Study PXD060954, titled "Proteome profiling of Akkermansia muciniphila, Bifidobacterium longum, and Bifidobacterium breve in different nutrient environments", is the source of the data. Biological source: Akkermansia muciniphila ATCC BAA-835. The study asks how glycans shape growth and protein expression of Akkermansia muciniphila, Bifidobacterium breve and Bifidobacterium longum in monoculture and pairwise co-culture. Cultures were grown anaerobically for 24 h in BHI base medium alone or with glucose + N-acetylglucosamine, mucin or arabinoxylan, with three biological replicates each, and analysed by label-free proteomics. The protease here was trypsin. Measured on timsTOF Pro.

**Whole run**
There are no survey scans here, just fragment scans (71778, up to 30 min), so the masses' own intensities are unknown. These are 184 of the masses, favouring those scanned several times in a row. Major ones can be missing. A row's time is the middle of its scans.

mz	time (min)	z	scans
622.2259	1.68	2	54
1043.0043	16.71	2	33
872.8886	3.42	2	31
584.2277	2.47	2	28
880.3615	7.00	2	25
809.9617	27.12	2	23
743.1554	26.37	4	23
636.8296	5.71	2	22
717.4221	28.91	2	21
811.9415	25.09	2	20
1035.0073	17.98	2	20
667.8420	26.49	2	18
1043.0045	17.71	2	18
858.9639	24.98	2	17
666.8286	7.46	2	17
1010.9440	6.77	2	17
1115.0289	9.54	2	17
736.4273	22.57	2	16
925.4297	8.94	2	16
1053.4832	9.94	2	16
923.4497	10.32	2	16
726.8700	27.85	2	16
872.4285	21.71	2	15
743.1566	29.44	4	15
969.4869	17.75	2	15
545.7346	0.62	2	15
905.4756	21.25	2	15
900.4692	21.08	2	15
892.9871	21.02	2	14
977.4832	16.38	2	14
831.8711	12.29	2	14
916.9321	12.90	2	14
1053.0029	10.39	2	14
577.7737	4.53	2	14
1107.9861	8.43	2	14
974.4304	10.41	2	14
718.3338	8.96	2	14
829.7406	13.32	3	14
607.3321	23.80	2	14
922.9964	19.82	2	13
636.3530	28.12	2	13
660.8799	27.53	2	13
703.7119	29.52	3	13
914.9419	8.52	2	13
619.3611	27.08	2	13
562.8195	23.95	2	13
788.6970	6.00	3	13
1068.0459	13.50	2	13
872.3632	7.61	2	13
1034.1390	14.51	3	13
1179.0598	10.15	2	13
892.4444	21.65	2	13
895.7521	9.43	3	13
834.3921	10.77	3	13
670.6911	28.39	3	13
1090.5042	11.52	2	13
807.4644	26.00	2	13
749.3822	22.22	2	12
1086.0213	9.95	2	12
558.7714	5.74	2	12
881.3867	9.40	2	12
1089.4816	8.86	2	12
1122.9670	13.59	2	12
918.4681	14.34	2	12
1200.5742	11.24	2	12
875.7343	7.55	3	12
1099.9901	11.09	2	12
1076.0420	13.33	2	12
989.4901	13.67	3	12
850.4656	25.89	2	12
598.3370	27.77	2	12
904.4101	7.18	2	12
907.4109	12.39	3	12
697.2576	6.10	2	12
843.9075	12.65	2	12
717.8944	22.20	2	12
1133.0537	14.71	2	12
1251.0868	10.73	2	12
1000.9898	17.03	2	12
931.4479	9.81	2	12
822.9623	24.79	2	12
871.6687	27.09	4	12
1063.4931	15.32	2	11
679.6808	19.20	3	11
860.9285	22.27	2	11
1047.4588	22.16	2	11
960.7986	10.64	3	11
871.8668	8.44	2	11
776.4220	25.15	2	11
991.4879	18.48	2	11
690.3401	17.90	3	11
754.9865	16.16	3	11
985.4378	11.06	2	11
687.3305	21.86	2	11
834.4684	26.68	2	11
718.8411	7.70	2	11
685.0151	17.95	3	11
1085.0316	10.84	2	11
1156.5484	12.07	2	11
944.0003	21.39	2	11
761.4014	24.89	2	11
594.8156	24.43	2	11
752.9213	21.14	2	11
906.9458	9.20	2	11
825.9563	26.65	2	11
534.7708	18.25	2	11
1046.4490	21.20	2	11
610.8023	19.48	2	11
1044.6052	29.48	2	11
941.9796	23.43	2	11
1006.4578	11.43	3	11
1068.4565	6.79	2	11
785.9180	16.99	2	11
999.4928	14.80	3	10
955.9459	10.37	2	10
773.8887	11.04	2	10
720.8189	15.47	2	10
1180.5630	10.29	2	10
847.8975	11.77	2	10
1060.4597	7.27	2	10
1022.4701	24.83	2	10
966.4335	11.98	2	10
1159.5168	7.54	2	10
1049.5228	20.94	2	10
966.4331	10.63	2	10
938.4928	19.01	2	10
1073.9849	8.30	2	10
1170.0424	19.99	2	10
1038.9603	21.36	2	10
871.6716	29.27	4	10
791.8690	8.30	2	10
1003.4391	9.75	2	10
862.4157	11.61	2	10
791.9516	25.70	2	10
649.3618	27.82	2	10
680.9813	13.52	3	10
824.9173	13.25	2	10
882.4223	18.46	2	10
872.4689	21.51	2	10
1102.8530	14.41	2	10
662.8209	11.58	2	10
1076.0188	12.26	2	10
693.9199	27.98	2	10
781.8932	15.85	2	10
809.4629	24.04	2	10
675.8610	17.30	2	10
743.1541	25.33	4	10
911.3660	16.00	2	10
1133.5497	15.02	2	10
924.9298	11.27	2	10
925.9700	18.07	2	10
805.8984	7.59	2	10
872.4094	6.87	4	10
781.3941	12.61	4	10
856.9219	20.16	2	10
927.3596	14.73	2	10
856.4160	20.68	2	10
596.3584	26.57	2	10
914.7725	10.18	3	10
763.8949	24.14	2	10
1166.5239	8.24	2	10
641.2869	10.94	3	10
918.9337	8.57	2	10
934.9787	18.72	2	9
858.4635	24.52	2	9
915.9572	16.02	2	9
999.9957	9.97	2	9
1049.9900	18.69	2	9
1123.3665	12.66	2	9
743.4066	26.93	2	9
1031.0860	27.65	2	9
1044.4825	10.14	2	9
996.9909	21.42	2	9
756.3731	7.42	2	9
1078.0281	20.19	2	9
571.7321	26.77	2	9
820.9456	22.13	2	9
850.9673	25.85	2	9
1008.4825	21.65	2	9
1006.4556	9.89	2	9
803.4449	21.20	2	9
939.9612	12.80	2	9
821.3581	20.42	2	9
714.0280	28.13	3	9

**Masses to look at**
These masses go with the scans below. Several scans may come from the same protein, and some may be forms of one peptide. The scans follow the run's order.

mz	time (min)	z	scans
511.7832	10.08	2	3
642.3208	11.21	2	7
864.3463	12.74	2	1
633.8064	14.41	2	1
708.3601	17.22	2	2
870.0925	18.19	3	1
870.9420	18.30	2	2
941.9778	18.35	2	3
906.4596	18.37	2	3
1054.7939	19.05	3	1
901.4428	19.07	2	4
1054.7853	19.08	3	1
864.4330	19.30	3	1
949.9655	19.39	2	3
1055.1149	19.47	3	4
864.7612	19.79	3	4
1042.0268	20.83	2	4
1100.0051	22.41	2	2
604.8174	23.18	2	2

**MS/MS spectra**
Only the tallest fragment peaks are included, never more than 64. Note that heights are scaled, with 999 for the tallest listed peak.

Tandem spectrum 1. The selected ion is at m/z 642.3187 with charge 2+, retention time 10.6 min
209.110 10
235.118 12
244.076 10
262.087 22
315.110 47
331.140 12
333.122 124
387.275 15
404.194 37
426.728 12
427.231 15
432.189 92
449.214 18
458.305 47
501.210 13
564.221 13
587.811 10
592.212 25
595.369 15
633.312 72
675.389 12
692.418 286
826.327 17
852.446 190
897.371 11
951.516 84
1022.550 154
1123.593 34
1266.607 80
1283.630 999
Peptide matches:
#1 C[+57.0215]TAVC[+57.0215]PHAVIR: 99%
Source protein: Pyruvate flavodoxin/ferredoxin oxidoreductase domain protein (Amuc_0799, B2UQ98)
Interpreted peaks: internal PH (235.118) | b2-H2O (244.076) | b2 (262.087) | b3-H2O (315.110) | internal AVC[+57.0215] (331.140) | b3 (333.122) | y3 (387.275) | a4 (404.194) | y7 2+ (426.728) | b4 (432.189) | y4 (458.305) | a5 (564.221) | b5 (592.212) | y5 (595.369) | parent-H2O 2+ (633.312) | y6-NH3 (675.389) | y6 (692.418) | b7 (826.327) | y7 (852.446) | b8 (897.371) | y8 (951.516) | y9 (1022.550) | y10 (1123.593) | parent (1283.630)

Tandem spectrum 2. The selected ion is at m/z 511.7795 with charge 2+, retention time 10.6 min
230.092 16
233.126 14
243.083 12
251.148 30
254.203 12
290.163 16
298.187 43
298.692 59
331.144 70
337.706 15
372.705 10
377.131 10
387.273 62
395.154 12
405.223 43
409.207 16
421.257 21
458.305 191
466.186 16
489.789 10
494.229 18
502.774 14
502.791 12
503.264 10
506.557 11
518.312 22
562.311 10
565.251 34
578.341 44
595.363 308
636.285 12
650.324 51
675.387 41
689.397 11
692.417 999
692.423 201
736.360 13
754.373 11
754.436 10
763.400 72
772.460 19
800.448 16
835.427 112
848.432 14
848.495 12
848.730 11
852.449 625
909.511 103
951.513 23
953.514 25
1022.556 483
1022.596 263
Relative to scan 1, the neutral mass is about 261.08 Da lighter. Shared peaks include scan 1's y3, y4, y5, y6, y7 and y8. Shifted by that mass: that scan's b7 to 565.251 (b5 here), b8 to 636.285 (b6 here).
Peptide matches:
#1 AVC[+57.0215]PHAVIR: 99%
Source protein: Pyruvate flavodoxin/ferredoxin oxidoreductase domain protein (Amuc_0799, B2UQ98)
Interpreted peaks: y5 2+ (298.187) | b3 (331.144) | y3 (387.273) | internal PHAV (405.223) | y4 (458.305) | internal C[+57.0215]PHA (466.186) | parent-H2O 2+ (502.774) | parent-NH3 2+ (503.264) | b5 (565.251) | y5-NH3 (578.341) | y5 (595.363) | b6 (636.285) | y6-NH3 (675.387) | y6 (692.423) | y7-NH3 (835.427) | b8 (848.432) | y7 (852.449) | y8 (951.513) | parent (1022.556)

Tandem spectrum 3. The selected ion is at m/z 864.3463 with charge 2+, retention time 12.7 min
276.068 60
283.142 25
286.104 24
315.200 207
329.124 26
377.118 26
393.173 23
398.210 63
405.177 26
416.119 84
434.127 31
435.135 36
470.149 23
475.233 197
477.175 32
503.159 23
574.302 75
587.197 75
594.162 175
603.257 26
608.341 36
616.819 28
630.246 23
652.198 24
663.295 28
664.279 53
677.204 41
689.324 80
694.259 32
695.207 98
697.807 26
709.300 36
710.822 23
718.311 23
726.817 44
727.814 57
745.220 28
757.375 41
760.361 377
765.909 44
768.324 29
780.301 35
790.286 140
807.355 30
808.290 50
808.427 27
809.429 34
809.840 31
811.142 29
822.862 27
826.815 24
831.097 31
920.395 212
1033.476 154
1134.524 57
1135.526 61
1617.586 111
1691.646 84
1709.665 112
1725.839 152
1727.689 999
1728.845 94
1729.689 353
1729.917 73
Peptide matches:
#1 DC[+57.0215]TGC[+57.0215]TLC[+57.0215]ADVC[+57.0215]PAK: 99%
Source protein: Pyruvate flavodoxin/ferredoxin oxidoreductase domain protein (Amuc_0799, B2UQ98)
Interpreted peaks: b2 (276.068) | y3 (315.200) | internal C[+57.0215]PA (329.124) | b3 (377.118) | b4-H2O (416.119) | b4 (434.127) | y4 (475.233) | y5 (574.302) | b5 (594.162) | b6-H2O (677.204) | y6 (689.324) | b6 (695.207) | y13-NH3 2+ (718.311) | y13 2+ (726.817) | y7 (760.361) | a7 (780.301) | b7-H2O (790.286) | b7 (808.290) | y8 (920.395) | y9 (1033.476) | y10 (1134.524) | y10 isotope (1135.526) | parent (1727.689)

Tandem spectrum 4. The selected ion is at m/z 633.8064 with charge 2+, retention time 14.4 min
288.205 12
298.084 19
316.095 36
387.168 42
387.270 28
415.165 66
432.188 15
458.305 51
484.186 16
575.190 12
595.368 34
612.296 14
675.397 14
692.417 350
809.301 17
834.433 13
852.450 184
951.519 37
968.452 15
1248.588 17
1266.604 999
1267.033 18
Compared with scan 1, the neutral mass is about 17.02 Da lighter. Recurring here: that scan's y3, y4, y5, y6, y7 and y8. Shifted by that mass: scan 1's b3 to 316.095, b4 to 415.165, b5 to 575.190, b7 to 809.301.
Peptide matches:
#1 C[+39.9949]TAVC[+57.0215]PHAVIR: 70%
Source protein: Pyruvate flavodoxin/ferredoxin oxidoreductase domain protein (Amuc_0799, B2UQ98), if the peptide is right
Interpreted peaks: y2 (288.205) | b3-H2O (298.084) | b3 (316.095) | a4 (387.168) | y3 (387.270) | b4 (415.165) | internal TAVC[+57.0215] (432.188) | y4 (458.305) | b5 (575.190) | y5 (595.368) | y6-NH3 (675.397) | y6 (692.417) | b7 (809.301) | y7 (852.450) | y8 (951.519) | parent (1266.604)

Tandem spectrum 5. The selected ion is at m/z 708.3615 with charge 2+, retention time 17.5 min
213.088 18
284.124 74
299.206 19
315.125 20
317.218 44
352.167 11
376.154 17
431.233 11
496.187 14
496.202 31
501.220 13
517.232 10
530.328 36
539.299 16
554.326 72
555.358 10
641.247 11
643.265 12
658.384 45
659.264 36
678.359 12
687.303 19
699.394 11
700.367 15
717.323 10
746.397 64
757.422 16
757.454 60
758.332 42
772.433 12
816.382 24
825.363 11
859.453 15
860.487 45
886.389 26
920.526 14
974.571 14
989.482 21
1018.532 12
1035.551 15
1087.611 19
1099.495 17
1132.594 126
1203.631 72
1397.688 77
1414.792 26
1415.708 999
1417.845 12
Peptide matches:
#1 PDAPDYVQNVLGK: 99%
Source protein: Pyruvate flavodoxin/ferredoxin oxidoreductase domain protein (Amuc_0799, B2UQ98)
Interpreted peaks: b2 (213.088) | b3 (284.124) | y3-H2O (299.206) | y3 (317.218) | b5 (496.202) | y5 (530.328) | b6-H2O (641.247) | y6 (658.384) | b6 (659.264) | y7 (757.454) | b7 (758.332) | b8 (886.389) | y8 (920.526) | y9 (1035.551) | b10 (1099.495) | y10 (1132.594) | y11 (1203.631) | parent (1415.708)

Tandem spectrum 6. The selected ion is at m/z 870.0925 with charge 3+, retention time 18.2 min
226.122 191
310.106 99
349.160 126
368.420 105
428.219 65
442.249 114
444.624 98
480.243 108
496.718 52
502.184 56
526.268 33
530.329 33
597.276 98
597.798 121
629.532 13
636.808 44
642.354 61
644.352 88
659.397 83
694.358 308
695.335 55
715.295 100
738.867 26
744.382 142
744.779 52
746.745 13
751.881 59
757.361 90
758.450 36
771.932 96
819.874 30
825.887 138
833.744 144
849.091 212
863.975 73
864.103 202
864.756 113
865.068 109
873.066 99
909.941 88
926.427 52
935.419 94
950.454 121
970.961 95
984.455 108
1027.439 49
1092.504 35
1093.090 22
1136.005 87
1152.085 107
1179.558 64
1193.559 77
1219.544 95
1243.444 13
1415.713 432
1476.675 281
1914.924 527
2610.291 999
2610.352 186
Peptide matches:
#1 TVN[+0.9840]GHAIPPAM[+15.9949]SPDAPDYVQNVLGK: 25%
Source protein: Pyruvate flavodoxin/ferredoxin oxidoreductase domain protein (Amuc_0799, B2UQ98), if the peptide is right
Interpreted peaks: b10 2+ (480.243) | y5 (530.329) | b12 2+ (597.276) | b13-H2O 2+ (636.808) | b7 (694.358) | y14 2+ (751.881) | parent-H2O 3+ (864.103) | b18 2+ (926.427) | b12 (1193.559) | y13 (1415.713) | b15 (1476.675) | y18 (1914.924)

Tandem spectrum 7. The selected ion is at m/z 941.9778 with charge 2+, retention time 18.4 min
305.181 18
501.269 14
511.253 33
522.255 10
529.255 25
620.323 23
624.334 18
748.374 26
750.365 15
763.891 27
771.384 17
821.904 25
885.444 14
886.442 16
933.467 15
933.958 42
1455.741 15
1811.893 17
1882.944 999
Peptide matches:
#1 AAVDATLENLHQVDTTGK: 99%
Source protein: Pyruvate flavodoxin/ferredoxin oxidoreductase domain protein (Amuc_0799, B2UQ98)
Interpreted peaks: y3 (305.181) | a6 (501.269) | b6-H2O (511.253) | b6 (529.255) | y6 (620.323) | b7-H2O (624.334) | y7 (748.374) | y14 2+ (763.891) | b8 (771.384) | parent-NH3 2+ (933.467) | y13 (1455.741) | y17 (1811.893) | parent (1882.944)

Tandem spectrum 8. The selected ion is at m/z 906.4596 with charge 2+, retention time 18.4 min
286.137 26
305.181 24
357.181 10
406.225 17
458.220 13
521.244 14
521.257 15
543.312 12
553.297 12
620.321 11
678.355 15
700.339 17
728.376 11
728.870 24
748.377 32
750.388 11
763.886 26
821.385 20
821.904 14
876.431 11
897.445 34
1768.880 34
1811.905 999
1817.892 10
Against scan 7, the neutral mass is about 71.04 Da lighter. The peaks in common include that scan's y3, y6, y7 and y14 2+. Moved by the same mass: scan 7's b6 to 458.220 (b5 here), b8 to 700.339 (b7 here).
Peptide matches:
#1 AVDATLENLHQVDTTGK: 99%
Source protein: Pyruvate flavodoxin/ferredoxin oxidoreductase domain protein (Amuc_0799, B2UQ98)
Interpreted peaks: b3 (286.137) | y3 (305.181) | b4 (357.181) | y4 (406.225) | b5 (458.220) | y5 (521.257) | b6-H2O (553.297) | y6 (620.321) | b7 (700.339) | y13 2+ (728.376) | y7 (748.377) | y14 2+ (763.886) | y15 2+ (821.385) | parent-H2O 2+ (897.445) | parent (1811.905)

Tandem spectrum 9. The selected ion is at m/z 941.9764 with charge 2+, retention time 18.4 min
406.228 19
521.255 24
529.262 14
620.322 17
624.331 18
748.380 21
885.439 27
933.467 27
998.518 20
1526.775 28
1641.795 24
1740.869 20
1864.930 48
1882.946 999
Same precursor as scan 7 and at about the same time. Recurring here: that scan's b6, y6 and y7.
Peptide matches:
#1 AAVDATLENLHQVDTTGK: 99%
Source protein: Pyruvate flavodoxin/ferredoxin oxidoreductase domain protein (Amuc_0799, B2UQ98)
Interpreted peaks: y4 (406.228) | y5 (521.255) | b6 (529.262) | y6 (620.322) | b7-H2O (624.331) | y7 (748.380) | parent-NH3 2+ (933.467) | b10 (998.518) | y14 (1526.775) | y15 (1641.795) | y16 (1740.869) | parent (1882.946)

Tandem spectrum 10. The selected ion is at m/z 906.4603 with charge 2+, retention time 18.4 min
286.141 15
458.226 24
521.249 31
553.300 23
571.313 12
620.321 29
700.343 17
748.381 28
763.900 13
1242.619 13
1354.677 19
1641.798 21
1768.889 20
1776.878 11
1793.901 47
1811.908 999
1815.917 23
The same precursor as scan 8 and at about the same time. Shared peaks include that scan's b3, b5, b7, y5, y6, y7 and y14 2+.
Peptide matches:
#1 AVDATLENLHQVDTTGK: 99%
Source protein: Pyruvate flavodoxin/ferredoxin oxidoreductase domain protein (Amuc_0799, B2UQ98)
Interpreted peaks: b3 (286.141) | b5 (458.226) | y5 (521.249) | b6-H2O (553.300) | b6 (571.313) | y6 (620.321) | b7 (700.343) | y7 (748.381) | y14 2+ (763.900) | y12 (1354.677) | y15 (1641.798) | parent (1811.908)

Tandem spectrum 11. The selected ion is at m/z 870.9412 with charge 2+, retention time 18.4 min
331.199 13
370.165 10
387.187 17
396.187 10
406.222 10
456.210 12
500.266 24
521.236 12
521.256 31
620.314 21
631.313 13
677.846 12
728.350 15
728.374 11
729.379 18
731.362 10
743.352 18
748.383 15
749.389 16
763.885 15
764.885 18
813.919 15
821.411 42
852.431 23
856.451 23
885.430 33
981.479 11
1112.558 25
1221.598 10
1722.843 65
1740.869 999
Relative to scan 8, this peptide measures about 71.04 Da lighter. Recurring here: that scan's y4, y5, y6, y7, y13 2+ and y14 2+. Moved by the same mass: that scan's b5 to 387.187 (b4 here).
Peptide matches:
#1 VDATLENLHQVDTTGK: 99%
Source protein: Pyruvate flavodoxin/ferredoxin oxidoreductase domain protein (Amuc_0799, B2UQ98)
Interpreted peaks: b4 (387.187) | y4 (406.222) | b5 (500.266) | y5 (521.256) | y6 (620.314) | y12 2+ (677.846) | y13 2+ (728.374) | y7-NH3 (731.362) | b7 (743.352) | y7 (748.383) | y14 2+ (763.885) | y15 2+ (821.411) | b8 (856.451) | y8 (885.430) | y9-NH3 (981.479) | y10 (1112.558) | parent (1740.869)

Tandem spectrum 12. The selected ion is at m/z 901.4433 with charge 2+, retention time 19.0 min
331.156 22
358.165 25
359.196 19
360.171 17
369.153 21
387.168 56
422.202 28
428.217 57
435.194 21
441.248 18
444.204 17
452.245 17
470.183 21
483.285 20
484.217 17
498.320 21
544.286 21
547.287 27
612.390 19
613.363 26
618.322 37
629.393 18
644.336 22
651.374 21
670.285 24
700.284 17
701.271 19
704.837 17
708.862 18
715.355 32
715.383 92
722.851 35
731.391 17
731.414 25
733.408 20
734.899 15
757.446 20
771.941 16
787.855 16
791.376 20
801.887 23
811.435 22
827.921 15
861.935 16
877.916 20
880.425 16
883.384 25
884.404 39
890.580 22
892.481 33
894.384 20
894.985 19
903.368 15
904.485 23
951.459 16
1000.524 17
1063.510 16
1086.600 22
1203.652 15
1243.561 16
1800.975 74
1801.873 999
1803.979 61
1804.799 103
Compared with scan 5, this peptide measures about 386.16 Da heavier. Recurring here: that scan's y7 and y11. Shifted by that mass: that scan's b3 to 670.285 (b7 here).
Peptide matches:
#1 PAMSPDAPDYVQNVLGK: 55%
Source protein: Pyruvate flavodoxin/ferredoxin oxidoreductase domain protein (Amuc_0799, B2UQ98), if the peptide is right
Interpreted peaks: b4-H2O (369.153) | b4 (387.168) | y8-NH3 2+ (452.245) | b5 (484.217) | b7 (670.285) | y7 (757.446) | y11 (1203.652) | parent (1801.873)

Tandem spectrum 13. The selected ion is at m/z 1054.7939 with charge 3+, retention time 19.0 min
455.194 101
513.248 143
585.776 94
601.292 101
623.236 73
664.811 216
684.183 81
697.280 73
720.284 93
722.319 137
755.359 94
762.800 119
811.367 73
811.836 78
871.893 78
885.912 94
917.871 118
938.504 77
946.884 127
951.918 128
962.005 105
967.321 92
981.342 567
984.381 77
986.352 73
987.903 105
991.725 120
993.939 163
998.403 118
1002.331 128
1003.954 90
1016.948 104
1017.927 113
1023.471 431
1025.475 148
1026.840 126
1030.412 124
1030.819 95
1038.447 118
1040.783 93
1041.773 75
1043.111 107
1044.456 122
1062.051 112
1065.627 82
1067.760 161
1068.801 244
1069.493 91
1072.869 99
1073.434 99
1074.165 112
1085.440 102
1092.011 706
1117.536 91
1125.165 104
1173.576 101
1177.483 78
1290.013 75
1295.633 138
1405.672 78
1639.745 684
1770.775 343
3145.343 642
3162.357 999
Peptide matches:
#1 MMC[+57.0215]GEGDSIPVSQMPVDGTFPNGTSQYEK: 90%
Source protein: Pyruvate flavodoxin/ferredoxin oxidoreductase domain protein (Amuc_0799, B2UQ98)
Interpreted peaks: y8-NH3 2+ (455.194) | y10 2+ (585.776) | y12 2+ (664.811) | y13 2+ (722.319) | y6 (755.359) | y15-H2O 2+ (811.367) | y16 2+ (885.912) | b9 (981.342) | y9 (1023.471) | b11 (1177.483) | y15 (1639.745) | y16 (1770.775) | parent (3162.357)

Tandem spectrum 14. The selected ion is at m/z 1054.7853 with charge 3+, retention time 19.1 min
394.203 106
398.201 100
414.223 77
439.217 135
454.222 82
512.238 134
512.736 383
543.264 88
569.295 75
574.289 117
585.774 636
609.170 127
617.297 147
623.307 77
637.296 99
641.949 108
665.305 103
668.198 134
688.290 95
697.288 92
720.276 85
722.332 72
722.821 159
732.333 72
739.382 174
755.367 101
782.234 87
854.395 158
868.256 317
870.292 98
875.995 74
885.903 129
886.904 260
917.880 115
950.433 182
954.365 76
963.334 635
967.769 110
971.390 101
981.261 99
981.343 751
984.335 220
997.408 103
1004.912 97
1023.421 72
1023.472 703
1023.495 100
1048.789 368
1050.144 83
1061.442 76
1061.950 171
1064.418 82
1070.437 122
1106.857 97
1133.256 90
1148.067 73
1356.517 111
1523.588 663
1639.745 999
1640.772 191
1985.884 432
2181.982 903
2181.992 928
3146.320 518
Same precursor as scan 13 and at about the same time. Recurring here: scan 13's b9, y6, y9, y10 2+, y13 2+, y15 and y16 2+.
Peptide matches:
#1 MMC[+57.0215]GEGDSIPVSQMPVDGTFPNGTSQYEK: 90%
Source protein: Pyruvate flavodoxin/ferredoxin oxidoreductase domain protein (Amuc_0799, B2UQ98)
Interpreted peaks: y3 (439.217) | y9 2+ (512.238) | y10 2+ (585.774) | y13 2+ (722.332) | y6 (755.367) | b8 (868.256) | y16 2+ (885.903) | b9-H2O (963.334) | b9 (981.343) | y9 (1023.472) | parent-H2O 3+ (1048.789) | y21 2+ (1148.067) | b14 (1523.588) | y15 (1639.745) | y18 (1985.884) | y20 (2181.992)

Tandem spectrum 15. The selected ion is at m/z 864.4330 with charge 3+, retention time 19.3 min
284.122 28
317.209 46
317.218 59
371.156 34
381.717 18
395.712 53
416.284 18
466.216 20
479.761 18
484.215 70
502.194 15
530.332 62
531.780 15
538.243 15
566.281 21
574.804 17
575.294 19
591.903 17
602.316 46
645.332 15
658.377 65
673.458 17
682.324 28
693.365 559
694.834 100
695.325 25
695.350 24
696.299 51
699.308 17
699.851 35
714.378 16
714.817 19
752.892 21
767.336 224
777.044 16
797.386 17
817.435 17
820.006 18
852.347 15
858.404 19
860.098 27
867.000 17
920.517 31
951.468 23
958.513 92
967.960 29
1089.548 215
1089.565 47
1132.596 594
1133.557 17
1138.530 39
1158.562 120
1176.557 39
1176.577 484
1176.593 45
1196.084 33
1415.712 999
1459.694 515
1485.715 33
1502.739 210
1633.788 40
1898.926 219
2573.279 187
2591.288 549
Compared with scan 5, this peptide measures about 1175.57 Da heavier. Recurring here: that scan's y3, y5, y6, y8 and y10. Moved by the same mass: that scan's b3 to 1459.694 (b15 here).
Peptide matches:
#1 TVNGHAIPPAMSPDAPDYVQNVLGK: 99%
Source protein: Pyruvate flavodoxin/ferredoxin oxidoreductase domain protein (Amuc_0799, B2UQ98)
Interpreted peaks: internal PDA (284.122) | y3 (317.218) | internal SPDA (371.156) | b8 2+ (395.712) | y4 (416.284) | b10 2+ (479.761) | y5 (530.332) | y11 2+ (602.316) | y6 (658.377) | b7 (693.365) | b14 2+ (694.834) | y13-NH3 2+ (699.851) | y8 (920.517) | b10 (958.513) | b11 (1089.548) | y10 (1132.596) | b12-H2O (1158.562) | b12 (1176.577) | y23 2+ (1196.084) | y13 (1415.712) | b15 (1459.694) | y14-NH3 (1485.715) | y14 (1502.739) | y15 (1633.788) | y18 (1898.926) | parent (2591.288)

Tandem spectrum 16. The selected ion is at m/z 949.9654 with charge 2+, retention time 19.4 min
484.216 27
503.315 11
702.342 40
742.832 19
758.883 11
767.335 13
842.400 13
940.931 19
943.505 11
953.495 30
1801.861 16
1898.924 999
Peptide matches:
#1 PPAMSPDAPDYVQNVLGK: 60%
Source protein: Pyruvate flavodoxin/ferredoxin oxidoreductase domain protein (Amuc_0799, B2UQ98), if the peptide is right
Interpreted peaks: b5 (484.216) | b8 (767.335) | y17 (1801.861) | parent (1898.924)

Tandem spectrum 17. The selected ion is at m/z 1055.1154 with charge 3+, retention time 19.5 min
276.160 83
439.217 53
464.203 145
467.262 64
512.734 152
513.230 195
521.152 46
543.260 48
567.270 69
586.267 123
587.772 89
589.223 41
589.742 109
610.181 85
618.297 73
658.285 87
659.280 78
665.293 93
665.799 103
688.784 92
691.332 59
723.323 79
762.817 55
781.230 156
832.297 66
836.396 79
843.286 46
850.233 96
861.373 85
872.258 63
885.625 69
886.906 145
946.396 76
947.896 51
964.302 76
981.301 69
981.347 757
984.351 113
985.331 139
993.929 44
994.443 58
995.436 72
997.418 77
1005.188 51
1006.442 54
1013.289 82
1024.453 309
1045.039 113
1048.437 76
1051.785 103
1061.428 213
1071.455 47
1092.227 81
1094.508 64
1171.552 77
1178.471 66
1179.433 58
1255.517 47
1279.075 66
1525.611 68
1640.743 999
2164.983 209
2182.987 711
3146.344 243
Compared with scan 13, the neutral mass is about 0.96 Da heavier. The peaks in common include scan 13's b9. Moved by the same mass, divided by the ion's charge: scan 13's y9 to 1024.453, y10 2+ to 586.267, y12 2+ to 665.293, y15 to 1640.743.
Peptide matches:
#1 MMC[+57.0215]GEGDSIPVSQMPVDGTFPN[+0.9840]GTSQYEK: 85%
Source protein: Pyruvate flavodoxin/ferredoxin oxidoreductase domain protein (Amuc_0799, B2UQ98)
Interpreted peaks: y2 (276.160) | y3 (439.217) | y8 2+ (464.203) | y9 2+ (512.734) | internal PVSQM (543.260) | y4 (567.270) | y10 2+ (586.267) | y12 2+ (665.293) | y12 2+ isotope (665.799) | b7 (781.230) | b9 (981.347) | y18 2+ (993.929) | y9-H2O (1006.442) | y9 (1024.453) | y15 (1640.743) | y20-H2O (2164.983) | y20 (2182.987)

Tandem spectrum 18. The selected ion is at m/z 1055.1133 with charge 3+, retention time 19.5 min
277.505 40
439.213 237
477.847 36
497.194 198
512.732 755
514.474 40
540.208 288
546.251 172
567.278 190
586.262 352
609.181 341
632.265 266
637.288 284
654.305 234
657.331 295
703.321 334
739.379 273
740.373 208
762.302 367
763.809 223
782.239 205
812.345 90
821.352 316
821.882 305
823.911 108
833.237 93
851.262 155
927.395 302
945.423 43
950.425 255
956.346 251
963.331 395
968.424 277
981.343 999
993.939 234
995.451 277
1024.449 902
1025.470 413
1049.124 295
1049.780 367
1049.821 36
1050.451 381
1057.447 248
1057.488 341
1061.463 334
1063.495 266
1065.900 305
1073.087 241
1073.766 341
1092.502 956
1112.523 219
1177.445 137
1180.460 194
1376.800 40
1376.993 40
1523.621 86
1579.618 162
The same precursor as scan 17 and at about the same time. Recurring here: scan 17's b9, y3, y4, y9, y9 2+, y10 2+ and y18 2+.
Peptide matches:
#1 MMC[+57.0215]GEGDSIPVSQMPVDGTFPN[+0.9840]GTSQYEK: 80%
Source protein: Pyruvate flavodoxin/ferredoxin oxidoreductase domain protein (Amuc_0799, B2UQ98), if the peptide is right
Interpreted peaks: y3 (439.213) | y9 2+ (512.732) | y4 (567.278) | y10 2+ (586.262) | b5 (609.181) | y5-NH3 (637.288) | y5 (654.305) | y8 (927.395) | y17 2+ (950.425) | b9-H2O (963.331) | b9 (981.343) | y18 2+ (993.939) | y9 (1024.449) | parent-H2O 3+ (1049.124) | b14 (1523.621)

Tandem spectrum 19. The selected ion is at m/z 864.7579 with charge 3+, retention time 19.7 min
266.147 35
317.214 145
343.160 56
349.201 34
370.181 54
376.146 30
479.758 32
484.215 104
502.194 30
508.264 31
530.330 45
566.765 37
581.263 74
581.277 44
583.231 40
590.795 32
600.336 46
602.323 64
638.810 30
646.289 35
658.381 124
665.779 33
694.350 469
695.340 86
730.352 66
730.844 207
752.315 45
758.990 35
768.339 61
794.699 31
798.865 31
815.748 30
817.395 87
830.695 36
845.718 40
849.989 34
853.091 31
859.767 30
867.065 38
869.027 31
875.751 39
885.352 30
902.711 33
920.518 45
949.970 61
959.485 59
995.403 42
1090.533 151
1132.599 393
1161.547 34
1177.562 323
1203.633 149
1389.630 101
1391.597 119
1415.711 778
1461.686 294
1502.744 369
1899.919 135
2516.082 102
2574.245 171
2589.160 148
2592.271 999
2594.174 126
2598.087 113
Against scan 15, this peptide measures about 0.97 Da heavier. The peaks in common include scan 15's y3, y5, y6, y8, y10, y11 2+, y13 and y14. Shifted by that mass: scan 15's b7 to 694.350, b10 to 959.485, b11 to 1090.533, b12 to 1177.562.
Peptide matches:
#1 TVN[+0.9840]GHAIPPAMSPDAPDYVQNVLGK: 80%
Source protein: Pyruvate flavodoxin/ferredoxin oxidoreductase domain protein (Amuc_0799, B2UQ98), if the peptide is right
Interpreted peaks: internal PPA (266.147) | y3 (317.214) | internal PDY (376.146) | y5 (530.330) | b6 (581.263) | internal PPAMSP (581.277) | y11 2+ (602.323) | y6 (658.381) | b7 (694.350) | b15 2+ (730.844) | y15 2+ (817.395) | y8 (920.518) | y18 2+ (949.970) | b10 (959.485) | b11 (1090.533) | y10 (1132.599) | b12 (1177.562) | y11 (1203.633) | b14 (1389.630) | y13 (1415.711) | y14 (1502.744) | parent (2592.271)

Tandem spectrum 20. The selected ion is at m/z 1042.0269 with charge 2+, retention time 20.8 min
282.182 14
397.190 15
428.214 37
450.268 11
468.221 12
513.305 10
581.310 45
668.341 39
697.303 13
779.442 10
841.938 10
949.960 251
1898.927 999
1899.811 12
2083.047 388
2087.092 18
Relative to scan 15, the neutral mass is about 508.24 Da lighter. The peaks in common include that scan's y18. Moved by the same mass: that scan's b10 to 450.268 (b5 here), b11 to 581.310 (b6 here), b12 to 668.341 (b7 here).
Peptide matches:
#1 AIPPAMSPDAPDYVQNVLGK: 90%
Source protein: Pyruvate flavodoxin/ferredoxin oxidoreductase domain protein (Amuc_0799, B2UQ98)
Interpreted peaks: b3 (282.182) | internal PPAM (397.190) | b5 (450.268) | y5-NH3 (513.305) | b6 (581.310) | b7 (668.341) | y18 2+ (949.960) | y18 (1898.927) | parent (2083.047)

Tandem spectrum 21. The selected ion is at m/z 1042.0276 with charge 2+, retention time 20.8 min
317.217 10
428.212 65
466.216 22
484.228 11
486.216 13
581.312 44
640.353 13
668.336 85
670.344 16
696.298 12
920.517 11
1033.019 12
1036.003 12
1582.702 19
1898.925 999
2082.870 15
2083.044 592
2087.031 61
The same precursor as scan 20 and at about the same time. The peaks in common include that scan's b6, b7 and y18.
Peptide matches:
#1 AIPPAMSPDAPDYVQNVLGK: 85%
Source protein: Pyruvate flavodoxin/ferredoxin oxidoreductase domain protein (Amuc_0799, B2UQ98)
Interpreted peaks: y3 (317.217) | b6 (581.312) | b7 (668.336) | y8 (920.517) | parent-H2O 2+ (1033.019) | y18 (1898.925) | parent (2083.044)

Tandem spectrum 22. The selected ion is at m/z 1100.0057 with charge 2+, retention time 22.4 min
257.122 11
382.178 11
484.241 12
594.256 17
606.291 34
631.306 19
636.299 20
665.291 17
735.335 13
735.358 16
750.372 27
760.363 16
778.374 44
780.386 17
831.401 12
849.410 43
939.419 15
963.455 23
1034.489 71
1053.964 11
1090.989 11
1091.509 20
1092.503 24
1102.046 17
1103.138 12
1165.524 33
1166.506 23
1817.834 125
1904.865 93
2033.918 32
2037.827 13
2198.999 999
Peptide matches:
#1 FFSPDALANAPEGFEC[+57.0215]LDAK: 99%
Source protein: Pyruvate flavodoxin/ferredoxin oxidoreductase domain protein (Amuc_0799, B2UQ98)
Interpreted peaks: internal ANA (257.122) | b3 (382.178) | b5 (594.256) | y5 (606.291) | b6 (665.291) | y6 (735.335) | b7-H2O (760.363) | b7 (778.374) | b8-H2O (831.401) | b8 (849.410) | y8 (939.419) | b9 (963.455) | b10 (1034.489) | parent-H2O 2+ (1090.989) | y10 (1165.524) | y17 (1817.834) | y18 (1904.865) | y19-H2O (2033.918) | parent (2198.999)

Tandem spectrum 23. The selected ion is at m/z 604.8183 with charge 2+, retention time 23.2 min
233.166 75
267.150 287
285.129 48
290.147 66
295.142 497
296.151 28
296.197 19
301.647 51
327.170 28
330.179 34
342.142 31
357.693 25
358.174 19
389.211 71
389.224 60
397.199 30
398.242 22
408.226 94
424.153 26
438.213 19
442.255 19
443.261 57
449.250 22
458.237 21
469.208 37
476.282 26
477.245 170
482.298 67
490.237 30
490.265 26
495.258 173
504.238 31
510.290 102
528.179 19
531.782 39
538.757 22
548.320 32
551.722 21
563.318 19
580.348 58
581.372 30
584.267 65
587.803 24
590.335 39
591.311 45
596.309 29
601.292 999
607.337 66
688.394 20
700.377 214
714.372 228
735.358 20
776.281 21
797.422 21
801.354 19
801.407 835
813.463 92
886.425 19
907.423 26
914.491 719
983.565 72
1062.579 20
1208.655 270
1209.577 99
Peptide matches:
#1 FFLSLPDVDR: 99%
Source protein: Pyruvate flavodoxin/ferredoxin oxidoreductase domain protein (Amuc_0799, B2UQ98)
Interpreted peaks: a2 (267.150) | y2 (290.147) | b2 (295.142) | y6 2+ (357.693) | y3 (389.211) | b3 (408.226) | b4-H2O (477.245) | b4 (495.258) | y4 (504.238) | y5-NH3 (584.267) | b5-H2O (590.335) | parent-NH3 2+ (596.309) | y5 (601.292) | y6 (714.372) | y7 (801.407) | y8 (914.491)

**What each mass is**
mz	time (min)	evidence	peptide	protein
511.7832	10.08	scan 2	AVC[+57.0215]PHAVIR	Pyruvate flavodoxin/ferredoxin oxidoreductase domain protein (B2UQ98)
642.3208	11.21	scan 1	C[+57.0215]TAVC[+57.0215]PHAVIR	Pyruvate flavodoxin/ferredoxin oxidoreductase domain protein (B2UQ98)
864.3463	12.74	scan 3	DC[+57.0215]TGC[+57.0215]TLC[+57.0215]ADVC[+57.0215]PAK	Pyruvate flavodoxin/ferredoxin oxidoreductase domain protein (B2UQ98)
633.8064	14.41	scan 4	C[+39.9949]TAVC[+57.0215]PHAVIR (uncertain)	Pyruvate flavodoxin/ferredoxin oxidoreductase domain protein (B2UQ98), if the peptide is right
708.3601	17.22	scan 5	PDAPDYVQNVLGK	Pyruvate flavodoxin/ferredoxin oxidoreductase domain protein (B2UQ98)
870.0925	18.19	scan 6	TVN[+0.9840]GHAIPPAM[+15.9949]SPDAPDYVQNVLGK (only a guess)	Pyruvate flavodoxin/ferredoxin oxidoreductase domain protein (B2UQ98), if the peptide is right
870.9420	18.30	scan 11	VDATLENLHQVDTTGK	Pyruvate flavodoxin/ferredoxin oxidoreductase domain protein (B2UQ98)
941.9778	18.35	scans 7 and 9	AAVDATLENLHQVDTTGK	Pyruvate flavodoxin/ferredoxin oxidoreductase domain protein (B2UQ98)
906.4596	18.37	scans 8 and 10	AVDATLENLHQVDTTGK	Pyruvate flavodoxin/ferredoxin oxidoreductase domain protein (B2UQ98)
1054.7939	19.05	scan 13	MMC[+57.0215]GEGDSIPVSQMPVDGTFPNGTSQYEK	Pyruvate flavodoxin/ferredoxin oxidoreductase domain protein (B2UQ98)
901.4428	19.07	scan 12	PAMSPDAPDYVQNVLGK (uncertain)	Pyruvate flavodoxin/ferredoxin oxidoreductase domain protein (B2UQ98), if the peptide is right
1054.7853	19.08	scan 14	MMC[+57.0215]GEGDSIPVSQMPVDGTFPNGTSQYEK	Pyruvate flavodoxin/ferredoxin oxidoreductase domain protein (B2UQ98)
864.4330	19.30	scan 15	TVNGHAIPPAMSPDAPDYVQNVLGK	Pyruvate flavodoxin/ferredoxin oxidoreductase domain protein (B2UQ98)
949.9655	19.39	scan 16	PPAMSPDAPDYVQNVLGK (uncertain)	Pyruvate flavodoxin/ferredoxin oxidoreductase domain protein (B2UQ98), if the peptide is right
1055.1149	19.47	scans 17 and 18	MMC[+57.0215]GEGDSIPVSQMPVDGTFPN[+0.9840]GTSQYEK	Pyruvate flavodoxin/ferredoxin oxidoreductase domain protein (B2UQ98)
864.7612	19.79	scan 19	TVN[+0.9840]GHAIPPAMSPDAPDYVQNVLGK (uncertain)	Pyruvate flavodoxin/ferredoxin oxidoreductase domain protein (B2UQ98), if the peptide is right
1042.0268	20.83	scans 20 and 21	AIPPAMSPDAPDYVQNVLGK	Pyruvate flavodoxin/ferredoxin oxidoreductase domain protein (B2UQ98)
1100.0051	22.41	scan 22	FFSPDALANAPEGFEC[+57.0215]LDAK	Pyruvate flavodoxin/ferredoxin oxidoreductase domain protein (B2UQ98)
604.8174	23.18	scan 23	FFLSLPDVDR	Pyruvate flavodoxin/ferredoxin oxidoreductase domain protein (B2UQ98)

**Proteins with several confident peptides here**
- Scans 1, 2, 3, 5, 7, 8, 9, 10, 11, 13, 14, 15, 17, 20, 21, 22 and 23: 12 peptides of Pyruvate flavodoxin/ferredoxin oxidoreductase domain protein (Amuc_0799, B2UQ98). These scans cover residues 616-687, 708-718, 721-740, 757-771 and 799-808 of its 1192 residues. Scans 4, 6, 12, 16, 18 and 19 may belong here too.